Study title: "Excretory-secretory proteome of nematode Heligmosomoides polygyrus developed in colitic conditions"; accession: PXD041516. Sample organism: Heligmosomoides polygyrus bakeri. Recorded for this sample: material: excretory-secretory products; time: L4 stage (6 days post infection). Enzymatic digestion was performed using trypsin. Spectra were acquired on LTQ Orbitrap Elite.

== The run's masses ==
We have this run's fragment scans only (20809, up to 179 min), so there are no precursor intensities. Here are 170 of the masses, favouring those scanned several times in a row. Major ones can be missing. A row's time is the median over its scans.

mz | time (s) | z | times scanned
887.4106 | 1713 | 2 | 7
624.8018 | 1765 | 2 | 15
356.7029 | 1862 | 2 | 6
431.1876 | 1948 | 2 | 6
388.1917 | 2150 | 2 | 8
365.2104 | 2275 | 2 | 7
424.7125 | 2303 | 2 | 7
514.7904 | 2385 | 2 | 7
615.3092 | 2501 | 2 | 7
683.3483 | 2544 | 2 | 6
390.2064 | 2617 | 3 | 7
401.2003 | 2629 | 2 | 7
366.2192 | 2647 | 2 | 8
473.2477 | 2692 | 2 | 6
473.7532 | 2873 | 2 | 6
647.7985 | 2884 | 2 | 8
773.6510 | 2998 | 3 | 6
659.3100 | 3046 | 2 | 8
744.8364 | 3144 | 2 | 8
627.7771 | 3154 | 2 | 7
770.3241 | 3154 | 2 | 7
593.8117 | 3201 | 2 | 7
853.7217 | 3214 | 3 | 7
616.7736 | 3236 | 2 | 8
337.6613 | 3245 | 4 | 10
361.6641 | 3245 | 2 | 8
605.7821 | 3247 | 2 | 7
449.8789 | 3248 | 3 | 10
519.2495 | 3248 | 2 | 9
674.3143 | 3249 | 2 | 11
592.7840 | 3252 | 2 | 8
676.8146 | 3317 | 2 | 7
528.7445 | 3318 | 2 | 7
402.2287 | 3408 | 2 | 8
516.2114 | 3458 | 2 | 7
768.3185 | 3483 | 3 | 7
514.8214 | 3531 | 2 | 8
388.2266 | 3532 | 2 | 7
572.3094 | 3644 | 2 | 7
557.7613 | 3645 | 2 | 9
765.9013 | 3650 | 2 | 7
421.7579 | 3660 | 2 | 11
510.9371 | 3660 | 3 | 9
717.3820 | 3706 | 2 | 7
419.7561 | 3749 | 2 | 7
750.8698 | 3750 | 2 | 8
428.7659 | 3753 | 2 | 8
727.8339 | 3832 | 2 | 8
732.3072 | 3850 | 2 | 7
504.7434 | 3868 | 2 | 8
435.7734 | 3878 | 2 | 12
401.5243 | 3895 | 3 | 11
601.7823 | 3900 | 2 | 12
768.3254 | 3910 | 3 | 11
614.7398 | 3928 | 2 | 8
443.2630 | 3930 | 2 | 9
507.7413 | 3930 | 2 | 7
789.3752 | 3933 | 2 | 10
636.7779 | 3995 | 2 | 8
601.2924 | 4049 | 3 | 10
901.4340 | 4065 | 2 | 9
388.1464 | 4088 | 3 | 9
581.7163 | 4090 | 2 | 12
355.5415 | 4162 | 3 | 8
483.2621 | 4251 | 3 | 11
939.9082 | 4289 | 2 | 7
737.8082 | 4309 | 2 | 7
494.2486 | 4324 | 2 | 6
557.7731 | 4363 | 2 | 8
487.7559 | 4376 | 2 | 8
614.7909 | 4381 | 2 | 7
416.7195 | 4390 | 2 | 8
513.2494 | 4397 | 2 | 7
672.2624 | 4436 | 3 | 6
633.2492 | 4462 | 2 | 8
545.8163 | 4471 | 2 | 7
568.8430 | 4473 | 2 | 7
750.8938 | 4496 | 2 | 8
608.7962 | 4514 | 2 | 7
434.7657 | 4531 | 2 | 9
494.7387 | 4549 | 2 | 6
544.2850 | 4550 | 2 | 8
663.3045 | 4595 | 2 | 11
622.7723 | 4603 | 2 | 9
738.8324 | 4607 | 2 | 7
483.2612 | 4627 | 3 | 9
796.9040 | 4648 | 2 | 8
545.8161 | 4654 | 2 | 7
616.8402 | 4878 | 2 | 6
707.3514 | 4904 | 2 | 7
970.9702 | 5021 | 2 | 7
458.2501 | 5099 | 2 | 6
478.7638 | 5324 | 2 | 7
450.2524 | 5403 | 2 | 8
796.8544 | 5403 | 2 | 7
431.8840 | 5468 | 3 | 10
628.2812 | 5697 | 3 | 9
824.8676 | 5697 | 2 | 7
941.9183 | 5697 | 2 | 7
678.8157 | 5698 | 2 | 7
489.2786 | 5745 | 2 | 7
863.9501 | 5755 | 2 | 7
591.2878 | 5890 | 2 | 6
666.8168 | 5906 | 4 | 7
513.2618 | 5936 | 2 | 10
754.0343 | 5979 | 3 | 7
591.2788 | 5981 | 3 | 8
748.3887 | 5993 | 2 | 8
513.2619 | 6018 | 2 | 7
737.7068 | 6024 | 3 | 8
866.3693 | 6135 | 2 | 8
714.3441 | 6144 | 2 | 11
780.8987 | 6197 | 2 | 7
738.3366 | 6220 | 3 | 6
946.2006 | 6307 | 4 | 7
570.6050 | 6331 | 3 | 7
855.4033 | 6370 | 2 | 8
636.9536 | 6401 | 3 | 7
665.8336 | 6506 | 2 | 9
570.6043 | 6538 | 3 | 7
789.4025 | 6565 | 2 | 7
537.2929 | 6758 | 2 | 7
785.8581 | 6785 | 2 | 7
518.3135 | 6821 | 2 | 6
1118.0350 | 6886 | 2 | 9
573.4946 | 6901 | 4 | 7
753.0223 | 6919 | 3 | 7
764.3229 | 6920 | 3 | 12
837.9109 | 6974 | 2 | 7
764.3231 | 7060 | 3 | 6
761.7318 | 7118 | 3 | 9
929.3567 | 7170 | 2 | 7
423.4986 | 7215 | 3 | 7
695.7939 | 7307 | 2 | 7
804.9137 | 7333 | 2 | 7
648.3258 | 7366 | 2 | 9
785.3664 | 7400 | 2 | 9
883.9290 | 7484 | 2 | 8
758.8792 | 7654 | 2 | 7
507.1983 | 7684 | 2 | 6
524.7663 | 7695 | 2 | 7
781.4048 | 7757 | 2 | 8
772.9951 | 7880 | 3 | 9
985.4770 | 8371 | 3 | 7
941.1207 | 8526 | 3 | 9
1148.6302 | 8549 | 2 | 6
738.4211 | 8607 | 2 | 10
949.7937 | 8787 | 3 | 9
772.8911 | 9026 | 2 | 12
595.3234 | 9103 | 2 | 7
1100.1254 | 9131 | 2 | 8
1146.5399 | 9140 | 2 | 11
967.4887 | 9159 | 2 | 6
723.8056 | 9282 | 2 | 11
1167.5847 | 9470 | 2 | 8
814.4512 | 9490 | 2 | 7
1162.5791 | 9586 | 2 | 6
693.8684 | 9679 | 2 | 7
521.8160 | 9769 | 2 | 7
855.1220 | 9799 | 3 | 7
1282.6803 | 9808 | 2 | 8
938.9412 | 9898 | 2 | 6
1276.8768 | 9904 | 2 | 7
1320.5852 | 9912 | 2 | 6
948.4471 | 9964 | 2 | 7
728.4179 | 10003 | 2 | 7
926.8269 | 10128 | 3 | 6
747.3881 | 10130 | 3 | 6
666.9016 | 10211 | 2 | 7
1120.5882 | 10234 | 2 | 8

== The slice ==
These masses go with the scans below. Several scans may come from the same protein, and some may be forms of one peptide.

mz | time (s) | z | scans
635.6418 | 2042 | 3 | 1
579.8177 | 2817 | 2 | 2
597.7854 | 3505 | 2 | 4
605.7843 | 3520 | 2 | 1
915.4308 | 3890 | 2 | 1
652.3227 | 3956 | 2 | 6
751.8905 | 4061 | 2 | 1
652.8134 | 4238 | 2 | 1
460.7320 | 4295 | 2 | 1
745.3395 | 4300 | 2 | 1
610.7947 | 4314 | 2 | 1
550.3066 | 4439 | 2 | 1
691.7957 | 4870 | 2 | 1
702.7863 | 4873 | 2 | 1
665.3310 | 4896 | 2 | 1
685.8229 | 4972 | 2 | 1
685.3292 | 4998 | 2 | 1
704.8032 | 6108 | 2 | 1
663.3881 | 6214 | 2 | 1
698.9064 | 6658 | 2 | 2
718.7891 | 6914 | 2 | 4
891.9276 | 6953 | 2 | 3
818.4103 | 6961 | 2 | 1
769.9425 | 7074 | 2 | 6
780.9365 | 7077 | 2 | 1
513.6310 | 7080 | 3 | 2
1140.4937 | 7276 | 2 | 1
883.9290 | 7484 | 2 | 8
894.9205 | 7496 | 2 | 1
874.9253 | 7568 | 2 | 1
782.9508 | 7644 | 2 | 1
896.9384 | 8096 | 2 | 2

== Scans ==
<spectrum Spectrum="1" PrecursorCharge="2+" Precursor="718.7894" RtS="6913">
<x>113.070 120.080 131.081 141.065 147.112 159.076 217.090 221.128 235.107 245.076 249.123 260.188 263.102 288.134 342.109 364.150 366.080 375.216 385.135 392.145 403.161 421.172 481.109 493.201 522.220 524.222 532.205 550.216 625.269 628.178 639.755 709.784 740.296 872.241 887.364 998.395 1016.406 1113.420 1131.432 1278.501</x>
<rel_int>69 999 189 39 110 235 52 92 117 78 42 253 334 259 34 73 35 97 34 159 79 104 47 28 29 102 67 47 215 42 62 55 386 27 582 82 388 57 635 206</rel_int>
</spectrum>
Fragment ions: {"F immonium": 120.080, "a2": 131.081, "b2-H2O": 141.065, "y1": 147.112, "b2": 159.076, "TF-CO internal": 221.128, "FD-CO internal": 235.107, "DE internal": 245.076, "TF internal": 249.123, "FD internal": 263.102, "b3-H2O": 288.134, "TFD internal": 364.150, "DTC[+45.9877] internal": 366.080, "FDE internal": 392.145, "b4-H2O": 403.161, "b4": 421.172, "DTC[+45.9877]D internal": 481.109, "a5": 522.220, "y4": 524.222, "b5-H2O": 532.205, "b5": 550.216, "y5": 625.269, "y10++": 639.755, "precursor-H2O++": 709.784, "y6": 740.296, "y7": 887.364, "y8-H2O": 998.395, "y8": 1016.406, "y9-H2O": 1113.420, "y9": 1131.432, "y10": 1278.501}
Proposed peptide: GTFDEFDTC[+45.9877]DLK [99%]

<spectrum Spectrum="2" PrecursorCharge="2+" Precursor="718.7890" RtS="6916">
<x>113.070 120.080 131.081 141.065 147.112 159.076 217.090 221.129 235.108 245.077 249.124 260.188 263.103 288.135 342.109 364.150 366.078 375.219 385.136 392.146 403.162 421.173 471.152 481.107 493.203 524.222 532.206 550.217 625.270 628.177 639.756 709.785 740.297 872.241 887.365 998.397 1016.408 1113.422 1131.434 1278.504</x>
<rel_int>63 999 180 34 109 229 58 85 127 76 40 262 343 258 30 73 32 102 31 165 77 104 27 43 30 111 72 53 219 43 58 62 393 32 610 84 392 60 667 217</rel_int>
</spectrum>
The same precursor as scan 1 and at about the same time. The peaks in common include scan 1's y4, y5, y6, y7, y8, y9, y10 and y10++.
Fragment ions: {"F immonium": 120.080, "a2": 131.081, "b2-H2O": 141.065, "y1": 147.112, "b2": 159.076, "TF-CO internal": 221.129, "FD-CO internal": 235.108, "DE internal": 245.077, "TF internal": 249.124, "FD internal": 263.103, "b3-H2O": 288.135, "TFD internal": 364.150, "DTC[+45.9877] internal": 366.078, "FDE internal": 392.146, "b4-H2O": 403.162, "b4": 421.173, "DTC[+45.9877]D internal": 481.107, "y4": 524.222, "b5-H2O": 532.206, "b5": 550.217, "y5": 625.270, "y10++": 639.756, "precursor-H2O++": 709.785, "y6": 740.297, "y7": 887.365, "y8-H2O": 998.397, "y8": 1016.408, "y9-H2O": 1113.422, "y9": 1131.434, "y10": 1278.504}
Proposed peptide: GTFDEFDTC[+45.9877]DLK [99%]

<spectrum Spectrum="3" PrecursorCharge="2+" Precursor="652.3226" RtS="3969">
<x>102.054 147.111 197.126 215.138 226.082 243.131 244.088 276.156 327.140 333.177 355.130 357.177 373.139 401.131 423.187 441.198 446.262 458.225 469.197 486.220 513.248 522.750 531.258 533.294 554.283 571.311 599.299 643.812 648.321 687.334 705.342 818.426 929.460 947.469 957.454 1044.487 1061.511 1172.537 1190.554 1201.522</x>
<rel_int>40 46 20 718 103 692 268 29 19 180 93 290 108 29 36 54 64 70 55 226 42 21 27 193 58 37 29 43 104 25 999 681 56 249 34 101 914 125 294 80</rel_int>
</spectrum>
Fragment ions: {"E immonium": 102.054, "y1": 147.111, "a2": 215.138, "b2": 243.131, "y2": 276.156, "y3": 333.177, "b3": 357.177, "y4": 446.262, "a4": 458.225, "b4-NH3": 469.197, "b4": 486.220, "y10-NH3++": 522.750, "y10++": 531.258, "y5": 533.294, "a5": 571.311, "b5": 599.299, "precursor-NH3++": 643.812, "y6": 648.321, "y7-H2O": 687.334, "y7": 705.342, "y8": 818.426, "y9-H2O": 929.460, "y9": 947.469, "y10-NH3": 1044.487, "y10": 1061.511, "y11-H2O": 1172.537, "y11": 1190.554}
Proposed peptide: IENELGDSLGEK [99%]

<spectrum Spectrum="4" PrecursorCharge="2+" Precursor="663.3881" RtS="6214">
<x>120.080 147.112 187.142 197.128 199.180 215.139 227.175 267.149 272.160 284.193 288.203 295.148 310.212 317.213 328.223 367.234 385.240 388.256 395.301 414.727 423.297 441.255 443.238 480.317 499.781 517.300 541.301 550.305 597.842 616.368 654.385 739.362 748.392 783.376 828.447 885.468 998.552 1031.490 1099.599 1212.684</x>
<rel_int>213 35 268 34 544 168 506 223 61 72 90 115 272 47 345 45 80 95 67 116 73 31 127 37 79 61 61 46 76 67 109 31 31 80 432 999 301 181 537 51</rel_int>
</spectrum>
Fragment ions: {"y1": 147.112, "LT-CO internal": 187.142, "LT-H2O internal": 197.128, "a2": 199.180, "LT internal": 215.139, "b2": 227.175, "TLG internal": 272.160, "b3-H2O": 310.212, "b3": 328.223, "y4": 388.256, "y8++": 414.727, "b4-H2O": 423.297, "y9++": 443.238, "b5-H2O": 480.317, "y10++": 499.781, "y5": 517.300, "y11-H2O++": 541.301, "y11++": 550.305, "y12-H2O++": 597.842, "y6": 616.368, "precursor-H2O++": 654.385, "y8": 828.447, "y9": 885.468, "y10": 998.552, "y11": 1099.599, "y12": 1212.684}
Proposed peptide: ILTLGPDVEAGLK [99%]

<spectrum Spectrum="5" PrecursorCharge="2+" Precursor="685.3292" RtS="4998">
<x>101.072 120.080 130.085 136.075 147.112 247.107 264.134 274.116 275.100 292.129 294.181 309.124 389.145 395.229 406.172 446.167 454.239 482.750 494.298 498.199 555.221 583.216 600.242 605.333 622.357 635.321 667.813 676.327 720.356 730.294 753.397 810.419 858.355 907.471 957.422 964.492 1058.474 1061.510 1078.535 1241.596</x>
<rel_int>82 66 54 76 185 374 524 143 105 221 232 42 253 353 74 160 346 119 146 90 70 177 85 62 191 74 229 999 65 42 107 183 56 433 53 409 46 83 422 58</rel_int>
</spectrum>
Fragment ions: {"a1": 101.072, "F immonium": 120.080, "y1-NH3": 130.085, "Y immonium": 136.075, "y1": 147.112, "a2": 264.134, "b2-H2O": 274.116, "b2-NH3": 275.100, "b2": 292.129, "y2": 294.181, "b3-NH3": 389.145, "y3": 395.229, "b3": 406.172, "b4-NH3": 446.167, "y8++": 454.239, "y9++": 482.750, "y4": 494.298, "b6-NH3": 600.242, "y5-NH3": 605.333, "y5": 622.357, "precursor-H2O++": 676.327, "b7-H2O": 730.294, "y6": 753.397, "y7": 810.419, "b8-H2O": 858.355, "y8": 907.471, "b9-H2O": 957.422, "y9": 964.492, "b10-H2O": 1058.474, "y10-NH3": 1061.510, "y10": 1078.535, "y11": 1241.596}
Proposed peptide: QYNGPGMQVTFK [99%]

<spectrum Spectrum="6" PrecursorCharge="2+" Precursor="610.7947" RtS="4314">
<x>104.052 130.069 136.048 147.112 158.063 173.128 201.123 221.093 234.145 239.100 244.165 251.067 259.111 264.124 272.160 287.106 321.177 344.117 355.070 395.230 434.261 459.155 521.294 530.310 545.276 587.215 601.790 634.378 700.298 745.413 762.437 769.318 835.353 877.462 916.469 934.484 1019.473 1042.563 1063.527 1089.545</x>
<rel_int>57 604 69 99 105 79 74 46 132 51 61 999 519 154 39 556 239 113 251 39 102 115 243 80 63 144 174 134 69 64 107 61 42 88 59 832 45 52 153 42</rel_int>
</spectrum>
Fragment ions: {"M immonium": 104.052, "a1": 130.069, "y1": 147.112, "b1": 158.063, "LS-CO internal": 173.128, "LS internal": 201.123, "y2": 234.145, "a2": 259.111, "b2": 287.106, "y3": 321.177, "y4": 434.261, "b4": 459.155, "y5": 521.294, "b5": 587.215, "precursor-H2O++": 601.790, "y6": 634.378, "b6": 700.298, "y7-NH3": 745.413, "y7": 762.437, "b7-H2O": 769.318, "y8": 877.462, "y9-H2O": 916.469, "y9": 934.484, "y10": 1063.527}
Proposed peptide: [+26.0157]-MEGDQLSLSSK [80%]

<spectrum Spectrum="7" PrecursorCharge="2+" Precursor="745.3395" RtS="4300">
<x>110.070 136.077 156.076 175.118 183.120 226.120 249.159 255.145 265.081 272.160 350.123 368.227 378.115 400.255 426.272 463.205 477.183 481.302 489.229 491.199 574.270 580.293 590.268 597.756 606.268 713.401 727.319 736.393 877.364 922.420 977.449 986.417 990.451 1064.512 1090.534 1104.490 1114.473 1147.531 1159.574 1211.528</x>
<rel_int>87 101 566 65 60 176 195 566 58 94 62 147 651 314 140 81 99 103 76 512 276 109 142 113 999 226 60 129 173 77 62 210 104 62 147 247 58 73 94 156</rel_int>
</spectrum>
Fragment ions: {"Y immonium": 136.077, "y1": 175.118, "a2": 249.159, "y10-CH4SO++": 574.270, "y10-NH3++": 597.756, "y10++": 606.268, "y8-CH4SO": 922.420, "y8": 986.417, "y9": 1114.473, "y10-CH4SO": 1147.531, "y10": 1211.528}
Proposed peptide: YLPQGSNM[+15.9949]QFMR at M+2 [35%]; else YLPQGSNMQFM[+15.9949]R at M+2 [20%]
The site of the modification is ambiguous.

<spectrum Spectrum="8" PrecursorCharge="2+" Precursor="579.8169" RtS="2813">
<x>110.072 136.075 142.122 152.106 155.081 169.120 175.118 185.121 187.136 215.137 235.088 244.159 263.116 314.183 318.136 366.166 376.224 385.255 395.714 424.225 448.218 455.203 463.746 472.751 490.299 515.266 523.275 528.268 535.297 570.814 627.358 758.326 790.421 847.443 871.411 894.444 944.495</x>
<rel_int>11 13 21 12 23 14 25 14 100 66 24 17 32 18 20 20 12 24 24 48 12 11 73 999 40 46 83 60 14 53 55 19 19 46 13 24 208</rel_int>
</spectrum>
Fragment ions: {"H immonium": 110.072, "Y immonium": 136.075, "PG internal": 155.081, "y1": 175.118, "b2": 215.137, "y5++": 314.183, "y6++": 395.714, "y7++": 424.225, "PGYH internal": 455.203, "y8-H2O++": 463.746, "y8++": 472.751, "y4": 490.299, "y9++": 523.275, "precursor-H2O++": 570.814, "y5": 627.358, "y6": 790.421, "y7": 847.443, "y8": 944.495}
Proposed peptide: LTPGYHTTLR [99%]

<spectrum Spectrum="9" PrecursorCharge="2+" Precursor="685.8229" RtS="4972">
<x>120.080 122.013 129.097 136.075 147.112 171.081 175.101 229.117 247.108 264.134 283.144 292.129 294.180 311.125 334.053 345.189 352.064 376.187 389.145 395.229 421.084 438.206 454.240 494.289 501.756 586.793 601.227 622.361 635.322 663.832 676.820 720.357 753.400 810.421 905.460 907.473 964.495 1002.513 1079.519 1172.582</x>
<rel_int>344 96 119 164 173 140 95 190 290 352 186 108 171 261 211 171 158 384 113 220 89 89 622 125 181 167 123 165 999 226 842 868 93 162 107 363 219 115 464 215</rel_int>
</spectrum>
Compared with scan 5, the neutral mass is about 0.99 Da heavier. The peaks in common include scan 5's y3, y4, y5, y6, y7, y8, y8++ and y9. Shifted by that mass: that scan's y10 to 1079.519.
Fragment ions: {"F immonium": 120.080, "Y immonium": 136.075, "y1": 147.112, "a2": 264.134, "b2": 292.129, "y2": 294.180, "b3-H2O": 389.145, "y3": 395.229, "y8++": 454.240, "y4": 494.289, "b6-NH3": 601.227, "y5": 622.361, "precursor-H2O++": 676.820, "y6": 753.400, "y7": 810.421, "y8": 907.473, "y9": 964.495, "y10": 1079.519}
Proposed peptide: QYN[+0.9840]GPGMQVTFK [99%]

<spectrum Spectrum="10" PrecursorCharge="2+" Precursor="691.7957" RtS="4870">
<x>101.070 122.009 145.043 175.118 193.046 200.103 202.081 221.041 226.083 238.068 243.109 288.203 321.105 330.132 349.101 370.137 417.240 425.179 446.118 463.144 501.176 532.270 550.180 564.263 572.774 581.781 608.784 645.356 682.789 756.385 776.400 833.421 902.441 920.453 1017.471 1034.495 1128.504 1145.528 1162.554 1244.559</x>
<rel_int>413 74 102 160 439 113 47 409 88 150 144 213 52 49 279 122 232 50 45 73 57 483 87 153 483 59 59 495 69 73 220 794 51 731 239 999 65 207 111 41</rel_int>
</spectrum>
Fragment ions: {"Q immonium": 101.070, "a1": 122.009, "y1": 175.118, "a2": 193.046, "AQ internal": 200.103, "NS internal": 202.081, "b2": 221.041, "QN internal": 243.109, "y2": 288.203, "a3": 321.105, "b3": 349.101, "b4-NH3": 446.118, "b4": 463.144, "y4": 532.270, "b5": 550.180, "y10-H2O++": 572.774, "y10++": 581.781, "y11-NH3++": 608.784, "y5": 645.356, "precursor-H2O++": 682.789, "y6": 776.400, "y7": 833.421, "y8-H2O": 902.441, "y8": 920.453, "y9-NH3": 1017.471, "y9": 1034.495, "y10-NH3": 1145.528, "y10": 1162.554}
Proposed peptide: C[+45.9877]AQNSGMIDELR [99%]

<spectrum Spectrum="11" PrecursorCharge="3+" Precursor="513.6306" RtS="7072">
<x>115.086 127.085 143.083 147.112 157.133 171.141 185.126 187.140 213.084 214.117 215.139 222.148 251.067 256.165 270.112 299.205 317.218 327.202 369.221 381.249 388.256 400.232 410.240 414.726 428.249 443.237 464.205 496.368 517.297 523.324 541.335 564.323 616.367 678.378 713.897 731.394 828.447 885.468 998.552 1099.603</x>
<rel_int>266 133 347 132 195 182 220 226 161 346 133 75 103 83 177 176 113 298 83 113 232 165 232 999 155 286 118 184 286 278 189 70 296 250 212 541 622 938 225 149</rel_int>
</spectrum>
Relative to scan 4, this peptide measures about 213.11 Da heavier. The peaks in common include scan 4's y5, y6, y8, y8++, y9, y9++, y10 and y11. Moved by the same mass: that scan's b3 to 541.335 (b6 here).
Fragment ions: {"a2": 115.086, "b2": 143.083, "y1": 147.112, "b3": 214.117, "LT internal": 215.139, "AAI internal": 256.165, "y3-H2O": 299.205, "y3": 317.218, "b4": 327.202, "y4": 388.256, "y8++": 414.726, "y9++": 443.237, "y5": 517.297, "b6-H2O": 523.324, "b6": 541.335, "y6": 616.367, "y7": 731.394, "y8": 828.447, "y9": 885.468, "y10": 998.552, "y11": 1099.603}
Proposed peptide: AAAILTLGPDVEAGLK [99%]

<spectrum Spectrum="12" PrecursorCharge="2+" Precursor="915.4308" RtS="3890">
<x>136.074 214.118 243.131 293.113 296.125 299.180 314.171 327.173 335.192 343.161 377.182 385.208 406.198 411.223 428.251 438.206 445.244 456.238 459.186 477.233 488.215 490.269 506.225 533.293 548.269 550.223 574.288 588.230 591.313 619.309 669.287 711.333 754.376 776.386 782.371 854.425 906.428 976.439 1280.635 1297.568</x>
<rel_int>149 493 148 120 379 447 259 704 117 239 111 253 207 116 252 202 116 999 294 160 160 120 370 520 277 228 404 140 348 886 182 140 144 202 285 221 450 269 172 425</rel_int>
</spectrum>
Fragment ions: {"Y immonium": 136.074, "y3": 335.192, "y5": 533.293, "b4": 550.223, "y14++": 776.386, "y8": 854.425, "precursor-H2O++": 906.428, "b8": 976.439, "y12": 1280.635, "b11": 1297.568}
Proposed peptide: YDRDPLTDGTYPTSTK [90%]

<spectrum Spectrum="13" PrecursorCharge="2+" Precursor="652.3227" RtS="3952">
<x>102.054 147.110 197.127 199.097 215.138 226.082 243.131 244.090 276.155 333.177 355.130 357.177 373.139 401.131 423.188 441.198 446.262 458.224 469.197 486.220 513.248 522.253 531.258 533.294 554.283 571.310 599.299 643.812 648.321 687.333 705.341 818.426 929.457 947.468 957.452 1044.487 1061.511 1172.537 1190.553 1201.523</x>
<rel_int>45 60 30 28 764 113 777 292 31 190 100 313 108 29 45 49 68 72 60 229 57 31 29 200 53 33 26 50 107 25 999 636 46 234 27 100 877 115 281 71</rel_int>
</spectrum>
Same precursor as scan 3 and at about the same time. Recurring here: that scan's y5, y6, y7, y8, y9, y10, y10++ and y11.
Fragment ions: {"E immonium": 102.054, "a2": 215.138, "b2": 243.131, "y2": 276.155, "y3": 333.177, "b3": 357.177, "y4": 446.262, "a4": 458.224, "b4-NH3": 469.197, "b4": 486.220, "y10-H2O++": 522.253, "y10++": 531.258, "y5": 533.294, "a5": 571.310, "b5": 599.299, "precursor-NH3++": 643.812, "y6": 648.321, "y7-H2O": 687.333, "y7": 705.341, "y8": 818.426, "y9-H2O": 929.457, "y9": 947.468, "y10-NH3": 1044.487, "y10": 1061.511, "y11-H2O": 1172.537, "y11": 1190.553}
Proposed peptide: IENELGDSLGEK [99%]

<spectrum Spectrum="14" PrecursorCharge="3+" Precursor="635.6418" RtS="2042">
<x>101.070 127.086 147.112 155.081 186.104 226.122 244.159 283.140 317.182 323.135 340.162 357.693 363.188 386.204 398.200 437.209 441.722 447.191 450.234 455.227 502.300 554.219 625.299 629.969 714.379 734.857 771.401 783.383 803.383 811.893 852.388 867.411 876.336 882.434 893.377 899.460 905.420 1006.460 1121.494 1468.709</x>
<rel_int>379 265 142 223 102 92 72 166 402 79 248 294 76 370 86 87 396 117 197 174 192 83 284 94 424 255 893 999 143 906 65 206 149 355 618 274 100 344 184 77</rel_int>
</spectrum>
Fragment ions: {"Q immonium": 101.070, "a2": 127.086, "y1": 147.112, "b2": 155.081, "b3": 283.140, "y3": 317.182, "b4-NH3": 323.135, "b4": 340.162, "y7++": 357.693, "y8++": 386.204, "y9-NH3++": 441.722, "y9++": 450.234, "y5": 502.300, "PP[+15.9949]GNDG internal": 554.219, "precursor-NH3+++": 629.969, "y7": 714.379, "y15++": 734.857, "y8": 771.401, "y16++": 783.383, "y17-NH3++": 803.383, "y17++": 811.893, "y18-NH3++": 867.411, "y9-NH3": 882.434, "b10": 893.377, "y9": 899.460, "b11": 1006.460, "y15": 1468.709}
Proposed peptide: GPQGPP[+15.9949]GNDGIQGPDGKP[+15.9949]GK [70%]

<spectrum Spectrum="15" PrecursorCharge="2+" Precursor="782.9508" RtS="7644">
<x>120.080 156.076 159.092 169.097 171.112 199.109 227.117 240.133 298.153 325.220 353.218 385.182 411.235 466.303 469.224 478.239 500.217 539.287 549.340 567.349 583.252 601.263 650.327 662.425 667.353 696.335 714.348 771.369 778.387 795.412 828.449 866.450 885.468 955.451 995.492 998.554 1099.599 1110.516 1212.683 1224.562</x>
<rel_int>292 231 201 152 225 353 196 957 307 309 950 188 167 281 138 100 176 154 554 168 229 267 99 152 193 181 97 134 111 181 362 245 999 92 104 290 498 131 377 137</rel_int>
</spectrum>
Fragment ions: {"b2": 169.097, "LG internal": 171.112, "b3": 240.133, "b4": 353.218, "b5": 466.303, "b6-H2O": 549.340, "b6": 567.349, "b7-H2O": 662.425, "y8": 828.449, "y9": 885.468, "y10": 998.554, "y11": 1099.599, "y12": 1212.683}
Proposed peptide: [+26.0157]-AAAILTLGPDVEAGLK [40%]

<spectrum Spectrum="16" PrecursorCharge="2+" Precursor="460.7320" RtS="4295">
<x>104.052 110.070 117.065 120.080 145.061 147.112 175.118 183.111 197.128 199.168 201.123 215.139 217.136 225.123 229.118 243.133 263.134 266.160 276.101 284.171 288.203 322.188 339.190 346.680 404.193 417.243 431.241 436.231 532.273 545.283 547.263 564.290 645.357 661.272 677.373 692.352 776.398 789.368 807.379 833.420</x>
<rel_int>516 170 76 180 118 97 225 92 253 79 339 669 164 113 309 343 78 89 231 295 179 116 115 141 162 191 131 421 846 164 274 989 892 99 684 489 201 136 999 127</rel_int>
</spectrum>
Against scan 10, the neutral mass is about 462.13 Da lighter. The peaks in common include that scan's y1, y2, y4, y5, y6 and y7.
Fragment ions: {"M immonium": 104.052, "a2": 117.065, "b2": 145.061, "y1": 175.118, "b3": 276.101, "y2": 288.203, "y3": 417.243, "y4": 532.273, "y5": 645.357, "y6": 776.398, "y7": 833.420}
Proposed peptide: SGMIDELR [90%]
Probable second peptide in the scan: IDFNFHK [z=2] - y1 147.112, b2 229.118, y2 284.171, y3 431.241, y4 545.283, y5 692.352, y6 807.379

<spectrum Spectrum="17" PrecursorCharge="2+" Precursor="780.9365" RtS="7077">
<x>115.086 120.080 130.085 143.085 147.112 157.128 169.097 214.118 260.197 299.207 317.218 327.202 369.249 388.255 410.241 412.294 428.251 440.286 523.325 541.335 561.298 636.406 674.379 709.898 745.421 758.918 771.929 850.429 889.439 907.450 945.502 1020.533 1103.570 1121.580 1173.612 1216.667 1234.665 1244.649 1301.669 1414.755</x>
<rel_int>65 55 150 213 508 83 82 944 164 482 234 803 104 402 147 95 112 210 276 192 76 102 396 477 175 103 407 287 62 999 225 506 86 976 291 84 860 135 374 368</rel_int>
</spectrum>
Compared with scan 11, this peptide measures about 21.99 Da heavier. The peaks in common include scan 11's b3, b4, b6, y1, y3 and y4. Moved by the same mass: scan 11's y8 to 850.429, y9 to 907.450, y10 to 1020.533, y11 to 1121.580.
Fragment ions: {"a2": 115.086, "y1-NH3": 130.085, "y1": 147.112, "b3": 214.118, "y2": 260.197, "y3-H2O": 299.207, "y3": 317.218, "b4": 327.202, "AAIL internal": 369.249, "y4": 388.255, "a5": 412.294, "b5": 440.286, "b6-H2O": 523.325, "b6": 541.335, "y11++": 561.298, "b7-H2O": 636.406, "y13++": 674.379, "y14++": 709.898, "y15++": 745.421, "precursor-H2O++": 771.929, "y8": 850.429, "y9-H2O": 889.439, "y9": 907.450, "b10": 945.502, "y10": 1020.533, "y11-H2O": 1103.570, "y11": 1121.580, "b12": 1173.612, "y12": 1234.665, "b13": 1244.649, "b14": 1301.669, "b15": 1414.755}
Proposed peptide: AAAILTLGPDVEAGLK and a sodium ion in place of a proton (+21.982 Da), position not fixed by the fragments [90%]

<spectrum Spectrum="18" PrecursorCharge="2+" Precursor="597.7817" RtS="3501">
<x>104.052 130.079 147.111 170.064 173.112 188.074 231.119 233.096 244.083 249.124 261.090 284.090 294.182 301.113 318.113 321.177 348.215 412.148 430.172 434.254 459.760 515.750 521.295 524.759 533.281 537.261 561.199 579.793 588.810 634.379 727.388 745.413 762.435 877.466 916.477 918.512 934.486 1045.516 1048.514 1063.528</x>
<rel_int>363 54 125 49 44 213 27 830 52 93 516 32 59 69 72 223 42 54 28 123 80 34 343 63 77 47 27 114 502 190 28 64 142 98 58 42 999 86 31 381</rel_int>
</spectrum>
Fragment ions: {"M immonium": 104.052, "y1": 147.111, "a2": 233.096, "b2": 261.090, "GDQ internal": 301.113, "b3": 318.113, "y3": 321.177, "y5": 521.295, "b5": 561.199, "y6": 634.379, "y7-NH3": 745.413, "y7": 762.435, "y8": 877.466, "y9-H2O": 916.477, "y9": 934.486, "y10-H2O": 1045.516, "y10": 1063.528}
Proposed peptide: MEGDQLSLSSK [90%]

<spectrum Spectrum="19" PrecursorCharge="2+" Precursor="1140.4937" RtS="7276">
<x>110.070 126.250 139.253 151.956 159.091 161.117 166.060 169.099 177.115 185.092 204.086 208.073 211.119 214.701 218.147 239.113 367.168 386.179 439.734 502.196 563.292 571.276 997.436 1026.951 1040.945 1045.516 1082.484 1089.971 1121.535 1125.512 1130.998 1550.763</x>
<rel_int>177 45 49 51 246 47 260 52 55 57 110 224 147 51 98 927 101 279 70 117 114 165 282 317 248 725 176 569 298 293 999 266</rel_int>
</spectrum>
Fragment ions: none made
Proposed peptide: not identified

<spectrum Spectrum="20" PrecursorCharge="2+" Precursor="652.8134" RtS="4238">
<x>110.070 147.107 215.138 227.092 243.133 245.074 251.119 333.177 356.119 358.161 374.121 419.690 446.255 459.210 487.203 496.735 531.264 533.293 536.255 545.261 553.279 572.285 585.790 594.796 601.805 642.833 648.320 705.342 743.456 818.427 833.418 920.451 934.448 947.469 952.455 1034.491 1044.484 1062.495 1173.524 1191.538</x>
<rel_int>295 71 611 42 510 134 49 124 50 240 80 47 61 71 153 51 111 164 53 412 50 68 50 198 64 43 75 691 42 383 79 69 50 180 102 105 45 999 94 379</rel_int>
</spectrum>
Against scan 13, this peptide measures about 0.98 Da heavier. Recurring here: that scan's b2, y3, y5, y6, y7, y8 and y9. Shifted by that mass: scan 13's b3 to 358.161, b4 to 487.203, y10 to 1062.495, y11 to 1191.538.
Fragment ions: {"a2": 215.138, "b2": 243.133, "y3": 333.177, "b3": 358.161, "EN[+0.9840]E internal": 374.121, "a4": 459.210, "b4": 487.203, "y5": 533.293, "y6": 648.320, "y7": 705.342, "y8": 818.427, "y9": 947.469, "y10-H2O": 1044.484, "y10": 1062.495, "y11-H2O": 1173.524, "y11": 1191.538}
Proposed peptide: IEN[+0.9840]ELGDSLGEK [99%]

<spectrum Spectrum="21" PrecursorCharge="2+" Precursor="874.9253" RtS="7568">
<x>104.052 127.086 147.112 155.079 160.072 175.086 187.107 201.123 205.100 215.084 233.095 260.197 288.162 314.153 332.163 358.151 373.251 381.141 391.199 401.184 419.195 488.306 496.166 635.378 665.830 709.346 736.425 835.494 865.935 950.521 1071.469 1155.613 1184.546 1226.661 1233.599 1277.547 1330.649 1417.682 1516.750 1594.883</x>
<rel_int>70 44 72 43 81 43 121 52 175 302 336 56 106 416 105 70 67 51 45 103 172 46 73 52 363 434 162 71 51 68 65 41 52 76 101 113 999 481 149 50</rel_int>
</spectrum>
Fragment ions: {"M immonium": 104.052, "y1": 147.112, "VS internal": 187.107, "TV internal": 201.123, "a2": 205.100, "b2-H2O": 215.084, "b2": 233.095, "y2": 260.197, "b3-H2O": 314.153, "b3": 332.163, "PD[-18.0106]GE internal": 381.141, "a4": 391.199, "b4-H2O": 401.184, "b4": 419.195, "y4": 488.306, "PD[-18.0106]GED internal": 496.166, "y5": 635.378, "y12++": 665.830, "y13++": 709.346, "y6": 736.425, "y7": 835.494, "y8": 950.521, "y11": 1233.599, "y12": 1330.649, "y13": 1417.682, "y14": 1516.750}
Proposed peptide: MTVSPD[-18.0106]GEDVTFDLLK [50%]; else MTVSPDGE[-18.0106]DVTFDLLK [35%]
The site of the modification is ambiguous.

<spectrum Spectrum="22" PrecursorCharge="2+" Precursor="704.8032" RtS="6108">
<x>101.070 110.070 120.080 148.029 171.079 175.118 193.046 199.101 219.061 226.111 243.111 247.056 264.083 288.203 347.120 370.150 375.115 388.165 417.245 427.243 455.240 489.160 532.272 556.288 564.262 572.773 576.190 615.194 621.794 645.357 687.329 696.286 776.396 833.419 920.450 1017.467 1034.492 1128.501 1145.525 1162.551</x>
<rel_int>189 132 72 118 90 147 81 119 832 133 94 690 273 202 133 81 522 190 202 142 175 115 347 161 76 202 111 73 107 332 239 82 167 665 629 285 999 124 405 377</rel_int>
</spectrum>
Compared with scan 10, this peptide measures about 26.01 Da heavier. The peaks in common include that scan's y2, y4, y5, y6, y7, y8, y9 and y10. Moved by the same mass: that scan's b2 to 247.056, b3 to 375.115, b4 to 489.160, b5 to 576.190.
Fragment ions: {"Q immonium": 101.070, "y1": 175.118, "a2": 219.061, "b2": 247.056, "y2": 288.203, "a3": 347.120, "b3": 375.115, "y3": 417.245, "b4": 489.160, "y4": 532.272, "y10-H2O++": 572.773, "b5": 576.190, "y5": 645.357, "precursor-NH3++": 696.286, "y6": 776.396, "y7": 833.419, "y8": 920.450, "y9-NH3": 1017.467, "y9": 1034.492, "y10-NH3": 1145.525, "y10": 1162.551}
Proposed peptide: [+26.0157]-C[+45.9877]AQNSGMIDELR [90%]

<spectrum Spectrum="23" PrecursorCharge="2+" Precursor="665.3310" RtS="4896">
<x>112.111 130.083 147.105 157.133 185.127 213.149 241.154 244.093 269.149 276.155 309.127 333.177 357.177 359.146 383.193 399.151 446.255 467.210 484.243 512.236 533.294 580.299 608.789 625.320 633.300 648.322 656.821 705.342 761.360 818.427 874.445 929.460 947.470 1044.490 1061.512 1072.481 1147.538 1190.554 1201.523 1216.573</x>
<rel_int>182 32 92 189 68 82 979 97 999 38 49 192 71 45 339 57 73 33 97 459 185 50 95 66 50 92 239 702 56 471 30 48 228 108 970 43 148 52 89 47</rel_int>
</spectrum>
Compared with scan 13, this peptide measures about 26.02 Da heavier. Shared peaks include that scan's y3, y5, y6, y7, y8, y9, y10 and y11. Moved by the same mass: that scan's b2 to 269.149, b3 to 383.193, b4 to 512.236, b5 to 625.320.
Fragment ions: {"a1": 112.111, "a2": 241.154, "EN internal": 244.093, "b2": 269.149, "y2": 276.155, "y3": 333.177, "NEL internal": 357.177, "b3": 383.193, "a4": 484.243, "b4": 512.236, "y5": 533.294, "b5": 625.320, "y6": 648.322, "precursor-NH3++": 656.821, "y7": 705.342, "y8": 818.427, "y9-H2O": 929.460, "y9": 947.470, "y10-NH3": 1044.490, "y10": 1061.512, "y11": 1190.554}
Proposed peptide: [+26.0157]-IENELGDSLGEK [75%]

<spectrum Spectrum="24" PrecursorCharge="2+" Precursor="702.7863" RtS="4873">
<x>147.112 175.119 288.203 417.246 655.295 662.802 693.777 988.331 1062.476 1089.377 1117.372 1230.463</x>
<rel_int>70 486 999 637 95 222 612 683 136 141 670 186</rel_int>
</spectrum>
Fragment ions: none made
Proposed peptide: unassigned

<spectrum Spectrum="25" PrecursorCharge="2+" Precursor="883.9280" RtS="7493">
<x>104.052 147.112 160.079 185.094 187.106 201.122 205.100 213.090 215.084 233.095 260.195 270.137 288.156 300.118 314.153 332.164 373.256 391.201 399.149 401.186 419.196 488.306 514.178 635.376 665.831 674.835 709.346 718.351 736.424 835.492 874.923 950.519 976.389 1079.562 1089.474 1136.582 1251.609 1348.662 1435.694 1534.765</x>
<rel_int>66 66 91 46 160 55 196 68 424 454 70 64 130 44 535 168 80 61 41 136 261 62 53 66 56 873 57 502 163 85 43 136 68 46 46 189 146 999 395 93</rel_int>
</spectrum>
Fragment ions: {"M immonium": 104.052, "y1": 147.112, "SP internal": 185.094, "VS internal": 187.106, "TV internal": 201.122, "a2": 205.100, "b2-H2O": 215.084, "b2": 233.095, "y2": 260.195, "TVS internal": 288.156, "SPD internal": 300.118, "b3-H2O": 314.153, "b3": 332.164, "a4": 391.201, "PDGE internal": 399.149, "b4-H2O": 401.186, "b4": 419.196, "y4": 488.306, "PDGED internal": 514.178, "y5": 635.376, "y12-H2O++": 665.831, "y12++": 674.835, "y13-H2O++": 709.346, "y13++": 718.351, "y6": 736.424, "y7": 835.492, "precursor-H2O++": 874.923, "y8": 950.519, "y9": 1079.562, "y10": 1136.582, "y11": 1251.609, "y12": 1348.662, "y13": 1435.694, "y14": 1534.765}
Proposed peptide: MTVSPDGEDVTFDLLK [99%]

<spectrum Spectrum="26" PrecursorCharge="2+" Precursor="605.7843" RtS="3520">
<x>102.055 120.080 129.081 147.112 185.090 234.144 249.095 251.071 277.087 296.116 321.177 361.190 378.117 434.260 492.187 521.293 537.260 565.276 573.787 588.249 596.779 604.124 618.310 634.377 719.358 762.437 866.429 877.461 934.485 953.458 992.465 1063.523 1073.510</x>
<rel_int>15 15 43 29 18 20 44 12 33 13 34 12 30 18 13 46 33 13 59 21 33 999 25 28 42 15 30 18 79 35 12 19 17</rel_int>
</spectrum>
Compared with scan 18, this peptide measures about 16.01 Da heavier. Shared peaks include that scan's y1, y3, y5, y6, y7, y8, y9 and y10.
Fragment ions: {"E immonium": 102.055, "y1": 147.112, "y2": 234.144, "b2": 277.087, "y3": 321.177, "y4": 434.260, "y5": 521.293, "precursor-CH4SO++": 573.787, "precursor-H2O++": 596.779, "y6": 634.377, "y7": 762.437, "y8": 877.461, "y9": 934.485, "y10": 1063.523}
Proposed peptide: M[+15.9949]EGDQLSLSSK [99%]

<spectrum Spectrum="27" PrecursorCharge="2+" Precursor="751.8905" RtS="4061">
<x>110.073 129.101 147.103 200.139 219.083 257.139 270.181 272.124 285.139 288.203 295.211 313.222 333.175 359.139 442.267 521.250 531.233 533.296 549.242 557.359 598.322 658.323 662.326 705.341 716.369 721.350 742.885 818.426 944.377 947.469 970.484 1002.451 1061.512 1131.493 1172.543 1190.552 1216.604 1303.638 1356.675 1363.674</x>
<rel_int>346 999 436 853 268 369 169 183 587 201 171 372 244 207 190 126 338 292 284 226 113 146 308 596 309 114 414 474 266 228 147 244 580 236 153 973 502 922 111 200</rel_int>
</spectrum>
Relative to scan 13, this peptide measures about 199.14 Da heavier. Recurring here: that scan's y3, y5, y7, y8, y9, y10 and y11. Moved by the same mass: scan 13's b2 to 442.267 (b4 here).
Fragment ions: {"y1-H2O": 129.101, "b2": 200.139, "b3-H2O": 295.211, "b3": 313.222, "y3": 333.175, "b4": 442.267, "y5": 533.296, "y7": 705.341, "y13++": 716.369, "precursor-H2O++": 742.885, "y8": 818.426, "y9": 947.469, "b9": 970.484, "y10": 1061.512, "y11-H2O": 1172.543, "y11": 1190.552, "y12": 1303.638, "b13": 1356.675}
Proposed peptide: AKIENELGDSLGEK [99%]

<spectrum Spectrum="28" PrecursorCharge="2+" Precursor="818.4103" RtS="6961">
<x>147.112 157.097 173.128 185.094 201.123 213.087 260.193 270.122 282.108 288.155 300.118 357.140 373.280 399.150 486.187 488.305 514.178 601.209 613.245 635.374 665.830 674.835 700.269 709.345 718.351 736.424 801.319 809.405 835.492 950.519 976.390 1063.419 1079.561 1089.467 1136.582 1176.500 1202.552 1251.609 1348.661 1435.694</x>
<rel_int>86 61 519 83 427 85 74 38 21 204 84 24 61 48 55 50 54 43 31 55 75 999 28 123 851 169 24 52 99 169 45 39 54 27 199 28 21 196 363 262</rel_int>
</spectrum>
Compared with scan 25, this peptide measures about 131.04 Da lighter. Recurring here: scan 25's y8, y9, y10, y11, y12, y12++, y13 and y13++. Shifted by that mass: scan 25's b3 to 201.123 (b2 here), b4 to 288.155 (b3 here).
Fragment ions: {"y1": 147.112, "a2": 173.128, "b2": 201.123, "PD internal": 213.087, "y2": 260.193, "SPD-H2O internal": 282.108, "b3": 288.155, "SPD internal": 300.118, "SPDG internal": 357.140, "y3": 373.280, "PDGE internal": 399.150, "y4": 488.305, "PDGED internal": 514.178, "PDGEDV internal": 613.245, "y5": 635.374, "y12-H2O++": 665.830, "y12++": 674.835, "y13-H2O++": 709.345, "y13++": 718.351, "y6": 736.424, "b8": 801.319, "precursor-H2O++": 809.405, "y7": 835.492, "y8": 950.519, "y9": 1079.561, "y10": 1136.582, "y11": 1251.609, "y12": 1348.661, "y13": 1435.694}
Proposed peptide: TVSPDGEDVTFDLLK [99%]

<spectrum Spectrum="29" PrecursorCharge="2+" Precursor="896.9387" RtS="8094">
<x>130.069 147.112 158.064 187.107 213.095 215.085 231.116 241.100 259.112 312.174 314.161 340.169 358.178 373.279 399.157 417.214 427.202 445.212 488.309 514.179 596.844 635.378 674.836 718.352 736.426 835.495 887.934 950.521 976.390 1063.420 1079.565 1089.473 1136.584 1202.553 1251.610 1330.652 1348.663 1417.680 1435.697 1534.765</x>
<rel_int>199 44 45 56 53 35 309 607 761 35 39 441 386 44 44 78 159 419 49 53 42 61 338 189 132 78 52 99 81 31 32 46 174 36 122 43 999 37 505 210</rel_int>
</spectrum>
Against scan 25, the neutral mass is about 26.02 Da heavier. Shared peaks include scan 25's y9, y10, y11, y12, y12++, y13, y13++ and y14. Shifted by that mass: scan 25's b2 to 259.112, b3 to 358.178, b4 to 445.212.
Fragment ions: {"a1": 130.069, "y1": 147.112, "b1": 158.064, "VS internal": 187.107, "a2": 231.116, "b2-H2O": 241.100, "b2": 259.112, "b3-H2O": 340.169, "b3": 358.178, "y3": 373.279, "b4-H2O": 427.202, "b4": 445.212, "y4": 488.309, "PDGED internal": 514.179, "y5": 635.378, "y12++": 674.836, "y13++": 718.352, "y6": 736.426, "y7": 835.495, "precursor-H2O++": 887.934, "y8": 950.521, "y9": 1079.565, "y10": 1136.584, "y11": 1251.610, "y12-H2O": 1330.652, "y12": 1348.663, "y13-H2O": 1417.680, "y13": 1435.697, "y14": 1534.765}
Proposed peptide: [+26.0157]-MTVSPDGEDVTFDLLK [85%]

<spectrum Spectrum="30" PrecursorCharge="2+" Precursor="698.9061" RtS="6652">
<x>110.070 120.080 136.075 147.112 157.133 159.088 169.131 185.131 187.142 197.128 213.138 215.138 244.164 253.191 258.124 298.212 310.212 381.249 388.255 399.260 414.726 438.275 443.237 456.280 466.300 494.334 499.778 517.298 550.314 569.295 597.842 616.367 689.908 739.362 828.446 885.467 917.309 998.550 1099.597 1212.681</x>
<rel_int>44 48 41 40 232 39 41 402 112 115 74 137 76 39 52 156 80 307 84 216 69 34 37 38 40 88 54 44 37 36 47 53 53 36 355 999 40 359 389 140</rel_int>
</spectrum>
Relative to scan 4, this peptide measures about 71.04 Da heavier. Recurring here: that scan's y8, y8++, y9, y9++, y10, y10++, y11 and y12. Shifted by that mass: scan 4's b2 to 298.212 (b3 here), b3 to 399.260 (b4 here).
Fragment ions: {"y1": 147.112, "a2": 157.133, "LT-CO internal": 187.142, "LT-H2O internal": 197.128, "LT internal": 215.138, "b3": 298.212, "b4-H2O": 381.249, "y4": 388.255, "b4": 399.260, "y8++": 414.726, "y9++": 443.237, "b5-H2O": 494.334, "y10++": 499.778, "y5": 517.298, "y12-H2O++": 597.842, "y6": 616.367, "y8": 828.446, "y9": 885.467, "y10": 998.550, "y11": 1099.597, "y12": 1212.681}
Proposed peptide: AILTLGPDVEAGLK [99%]

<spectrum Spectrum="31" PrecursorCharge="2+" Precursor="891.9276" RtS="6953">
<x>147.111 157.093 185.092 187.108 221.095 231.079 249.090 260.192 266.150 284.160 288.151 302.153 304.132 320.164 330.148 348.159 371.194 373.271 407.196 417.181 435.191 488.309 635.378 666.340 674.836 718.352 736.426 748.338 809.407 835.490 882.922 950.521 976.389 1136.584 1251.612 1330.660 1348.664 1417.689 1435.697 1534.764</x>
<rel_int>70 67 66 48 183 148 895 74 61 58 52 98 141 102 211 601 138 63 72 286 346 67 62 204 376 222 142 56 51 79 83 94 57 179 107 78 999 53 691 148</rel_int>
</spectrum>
Against scan 25, the neutral mass is about 16.00 Da heavier. Recurring here: scan 25's y8, y10, y11, y12, y12++, y13, y13++ and y14. Moved by the same mass: that scan's b2 to 249.090, b3 to 348.159, b4 to 435.191.
Fragment ions: {"y1": 147.111, "b2-CH4SO": 185.092, "VS internal": 187.108, "a2": 221.095, "b2-H2O": 231.079, "b2": 249.090, "b3-CH4SO": 284.160, "a3": 320.164, "b3-H2O": 330.148, "b3": 348.159, "b4-CH4SO": 371.194, "a4": 407.196, "b4-H2O": 417.181, "b4": 435.191, "y4": 488.309, "y5": 635.378, "y12++": 674.836, "y13++": 718.352, "y6": 736.426, "y15-H2O++": 809.407, "y7": 835.490, "precursor-H2O++": 882.922, "y8": 950.521, "y10": 1136.584, "y11": 1251.612, "y12-H2O": 1330.660, "y12": 1348.664, "y13-H2O": 1417.689, "y13": 1435.697, "y14": 1534.764}
Proposed peptide: M[+15.9949]TVSPDGEDVTFDLLK [99%]

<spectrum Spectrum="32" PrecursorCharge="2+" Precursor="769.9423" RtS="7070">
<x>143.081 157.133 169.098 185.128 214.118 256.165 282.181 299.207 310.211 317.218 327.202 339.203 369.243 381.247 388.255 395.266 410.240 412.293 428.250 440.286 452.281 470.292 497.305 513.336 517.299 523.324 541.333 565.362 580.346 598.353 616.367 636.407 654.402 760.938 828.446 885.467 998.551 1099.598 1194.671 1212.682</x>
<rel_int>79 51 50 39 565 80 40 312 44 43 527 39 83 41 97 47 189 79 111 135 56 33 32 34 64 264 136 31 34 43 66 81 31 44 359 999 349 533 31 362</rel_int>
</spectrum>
Same neutral mass as scan 11, in a different charge state and at about the same time. Shared peaks include that scan's y3, y4, y5, y6, y8, y9, y10 and y11.
Fragment ions: {"b2": 143.081, "AI-CO internal": 157.133, "AI internal": 185.128, "b3": 214.118, "AAI internal": 256.165, "y3-H2O": 299.207, "y3": 317.218, "b4": 327.202, "y4": 388.255, "a5": 412.293, "b5": 440.286, "a6": 513.336, "y5": 517.299, "b6-H2O": 523.324, "b6": 541.333, "y6-H2O": 598.353, "y6": 616.367, "b7-H2O": 636.407, "precursor-H2O++": 760.938, "y8": 828.446, "y9": 885.467, "y10": 998.551, "y11": 1099.598, "y12-H2O": 1194.671, "y12": 1212.682}
Proposed peptide: AAAILTLGPDVEAGLK [99%]

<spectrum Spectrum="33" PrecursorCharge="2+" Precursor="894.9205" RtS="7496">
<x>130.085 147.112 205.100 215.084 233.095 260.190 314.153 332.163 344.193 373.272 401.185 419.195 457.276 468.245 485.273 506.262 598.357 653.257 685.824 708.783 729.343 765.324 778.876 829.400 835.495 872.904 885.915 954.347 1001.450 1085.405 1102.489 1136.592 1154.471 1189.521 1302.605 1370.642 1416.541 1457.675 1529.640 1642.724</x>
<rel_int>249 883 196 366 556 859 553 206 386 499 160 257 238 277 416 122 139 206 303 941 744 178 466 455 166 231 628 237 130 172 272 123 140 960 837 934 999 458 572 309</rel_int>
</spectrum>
Against scan 25, this peptide measures about 21.98 Da heavier. Shared peaks include scan 25's b2, b3, b4, y1 and y7. Shifted by that mass, divided by the ion's charge: that scan's y12 to 1370.642, y12++ to 685.824, y13 to 1457.675, y13++ to 729.343.
Fragment ions: {"y1-NH3": 130.085, "y1": 147.112, "a2": 205.100, "b2-H2O": 215.084, "b2": 233.095, "b3-H2O": 314.153, "b3": 332.163, "b4-H2O": 401.185, "b4": 419.195, "b6": 653.257, "y12++": 685.824, "y13++": 729.343, "y14++": 778.876, "y15++": 829.400, "y7": 835.495, "precursor-H2O++": 885.915, "b9": 954.347, "b11": 1154.471, "y12": 1370.642, "y13": 1457.675, "b14": 1529.640, "b15": 1642.724}
Proposed peptide: MTVSPDGEDVTFDLLK with a sodium ion in place of a proton (+21.982 Da); the site is not settled [90%]

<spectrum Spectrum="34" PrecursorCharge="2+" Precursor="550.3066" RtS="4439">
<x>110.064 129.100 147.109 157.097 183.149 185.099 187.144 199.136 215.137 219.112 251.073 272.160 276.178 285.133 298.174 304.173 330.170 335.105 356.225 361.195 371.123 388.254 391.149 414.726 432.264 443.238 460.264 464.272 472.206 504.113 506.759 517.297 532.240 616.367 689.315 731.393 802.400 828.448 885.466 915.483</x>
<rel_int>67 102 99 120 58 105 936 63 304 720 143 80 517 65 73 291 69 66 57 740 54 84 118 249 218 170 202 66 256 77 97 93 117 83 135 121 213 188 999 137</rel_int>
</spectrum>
Relative to scan 4, the neutral mass is about 226.16 Da lighter. The peaks in common include that scan's y4, y5, y6, y8, y8++, y9 and y9++.
Fragment ions: {"y1-H2O": 129.100, "a2": 187.144, "b2": 215.137, "b3": 272.160, "y4": 388.254, "y8++": 414.726, "y9++": 443.238, "y5": 517.297, "y6": 616.367, "y7": 731.393, "y8": 828.448, "y9": 885.466}
Proposed peptide: TLGPDVEAGLK [90%]

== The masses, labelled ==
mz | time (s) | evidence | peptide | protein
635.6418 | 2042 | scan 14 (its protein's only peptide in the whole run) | GPQGPP[+15.9949]GNDGIQGPDGKP[+15.9949]GK (uncertain) | Col_cuticle_N domain-containing protein (A0A183FIM0), if the peptide is right (rests on one peptide)
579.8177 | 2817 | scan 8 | LTPGYHTTLR | Sushi domain-containing protein (A0A183F4D2)
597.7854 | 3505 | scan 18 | MEGDQLSLSSK | Lipocln_cytosolic_FA-bd_dom domain-containing protein (A0A183FWN1)
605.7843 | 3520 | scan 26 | M[+15.9949]EGDQLSLSSK | Lipocln_cytosolic_FA-bd_dom domain-containing protein (A0A183FWN1)
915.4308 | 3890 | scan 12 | YDRDPLTDGTYPTSTK | Sushi domain-containing protein (A0A183F4D2)
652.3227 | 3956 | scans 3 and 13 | IENELGDSLGEK | Lipocln_cytosolic_FA-bd_dom domain-containing protein (A0A183FWN1)
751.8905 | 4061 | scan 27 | AKIENELGDSLGEK | Lipocln_cytosolic_FA-bd_dom domain-containing protein (A0A183FWN1)
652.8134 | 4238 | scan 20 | IEN[+0.9840]ELGDSLGEK | Lipocln_cytosolic_FA-bd_dom domain-containing protein (A0A183FWN1)
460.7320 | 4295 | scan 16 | SGMIDELR | SCP domain-containing protein (A0A183GAE5)
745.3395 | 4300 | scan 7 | YLPQGSNM[+15.9949]QFMR at M+2 (only a guess) | SCP domain-containing protein (A0A183GAE5), if the peptide is right
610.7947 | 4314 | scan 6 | [+26.0157]-MEGDQLSLSSK (uncertain) | Lipocln_cytosolic_FA-bd_dom domain-containing protein (A0A183FWN1), if the peptide is right
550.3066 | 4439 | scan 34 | TLGPDVEAGLK | Lipocln_cytosolic_FA-bd_dom domain-containing protein (A0A183FWN1)
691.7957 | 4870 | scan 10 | C[+45.9877]AQNSGMIDELR | SCP domain-containing protein (A0A183GAE5)
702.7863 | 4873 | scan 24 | unknown | -
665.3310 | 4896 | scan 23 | [+26.0157]-IENELGDSLGEK (uncertain) | Lipocln_cytosolic_FA-bd_dom domain-containing protein (A0A183FWN1), if the peptide is right
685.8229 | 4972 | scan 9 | QYN[+0.9840]GPGMQVTFK | SCP domain-containing protein (A0A183GAE5)
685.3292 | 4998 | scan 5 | QYNGPGMQVTFK | SCP domain-containing protein (A0A183GAE5)
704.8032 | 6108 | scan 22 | [+26.0157]-C[+45.9877]AQNSGMIDELR | SCP domain-containing protein (A0A183GAE5)
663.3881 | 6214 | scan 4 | ILTLGPDVEAGLK | Lipocln_cytosolic_FA-bd_dom domain-containing protein (A0A183FWN1)
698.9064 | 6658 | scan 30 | AILTLGPDVEAGLK | Lipocln_cytosolic_FA-bd_dom domain-containing protein (A0A183FWN1)
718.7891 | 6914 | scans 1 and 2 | GTFDEFDTC[+45.9877]DLK | Lipocln_cytosolic_FA-bd_dom domain-containing protein (A0A183FWN1)
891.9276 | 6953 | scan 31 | M[+15.9949]TVSPDGEDVTFDLLK | Lipocln_cytosolic_FA-bd_dom domain-containing protein (A0A183FWN1)
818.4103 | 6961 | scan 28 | TVSPDGEDVTFDLLK | Lipocln_cytosolic_FA-bd_dom domain-containing protein (A0A183FWN1)
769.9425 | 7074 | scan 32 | AAAILTLGPDVEAGLK | Lipocln_cytosolic_FA-bd_dom domain-containing protein (A0A183FWN1)
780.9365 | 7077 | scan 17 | AAAILTLGPDVEAGLK with a sodium ion in place of a proton (+21.982 Da) (unlocalised) | Lipocln_cytosolic_FA-bd_dom domain-containing protein (A0A183FWN1)
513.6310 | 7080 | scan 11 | AAAILTLGPDVEAGLK | Lipocln_cytosolic_FA-bd_dom domain-containing protein (A0A183FWN1)
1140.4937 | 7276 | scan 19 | unknown | -
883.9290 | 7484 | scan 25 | MTVSPDGEDVTFDLLK | Lipocln_cytosolic_FA-bd_dom domain-containing protein (A0A183FWN1)
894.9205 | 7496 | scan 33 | MTVSPDGEDVTFDLLK plus a sodium ion in place of a proton (+21.982 Da), site not determined | Lipocln_cytosolic_FA-bd_dom domain-containing protein (A0A183FWN1)
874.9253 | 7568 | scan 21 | MTVSPD[-18.0106]GEDVTFDLLK (site uncertain) | Lipocln_cytosolic_FA-bd_dom domain-containing protein (A0A183FWN1)
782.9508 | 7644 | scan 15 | [+26.0157]-AAAILTLGPDVEAGLK (only a guess) | Lipocln_cytosolic_FA-bd_dom domain-containing protein (A0A183FWN1), if the peptide is right
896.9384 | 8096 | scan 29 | [+26.0157]-MTVSPDGEDVTFDLLK | Lipocln_cytosolic_FA-bd_dom domain-containing protein (A0A183FWN1)

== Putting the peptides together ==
- Scans 1, 2, 3, 4, 11, 13, 17, 18, 20, 21, 25, 26, 27, 28, 29, 30, 31, 32, 33 and 34: 10 peptides of Lipocln_cytosolic_FA-bd_dom domain-containing protein (HPBE_LOCUS12866, A0A183FWN1). These scans cover residues 22-51, 57-72 and 84-106 of its 108 residues. Scans 6, 15 and 23 may belong here too.
- Scans 5, 9, 10, 16 and 22: 3 peptides of SCP domain-containing protein (HPBE_LOCUS18984, A0A183GAE5). These scans cover residues 126-137 and 229-240 of its 273 residues. Scan 7 may belong here too.
- Scans 8 and 12: 2 peptides of Sushi domain-containing protein (HPBE_LOCUS1025, A0A183F4D2). These scans cover residues 23-48 of its 162 residues.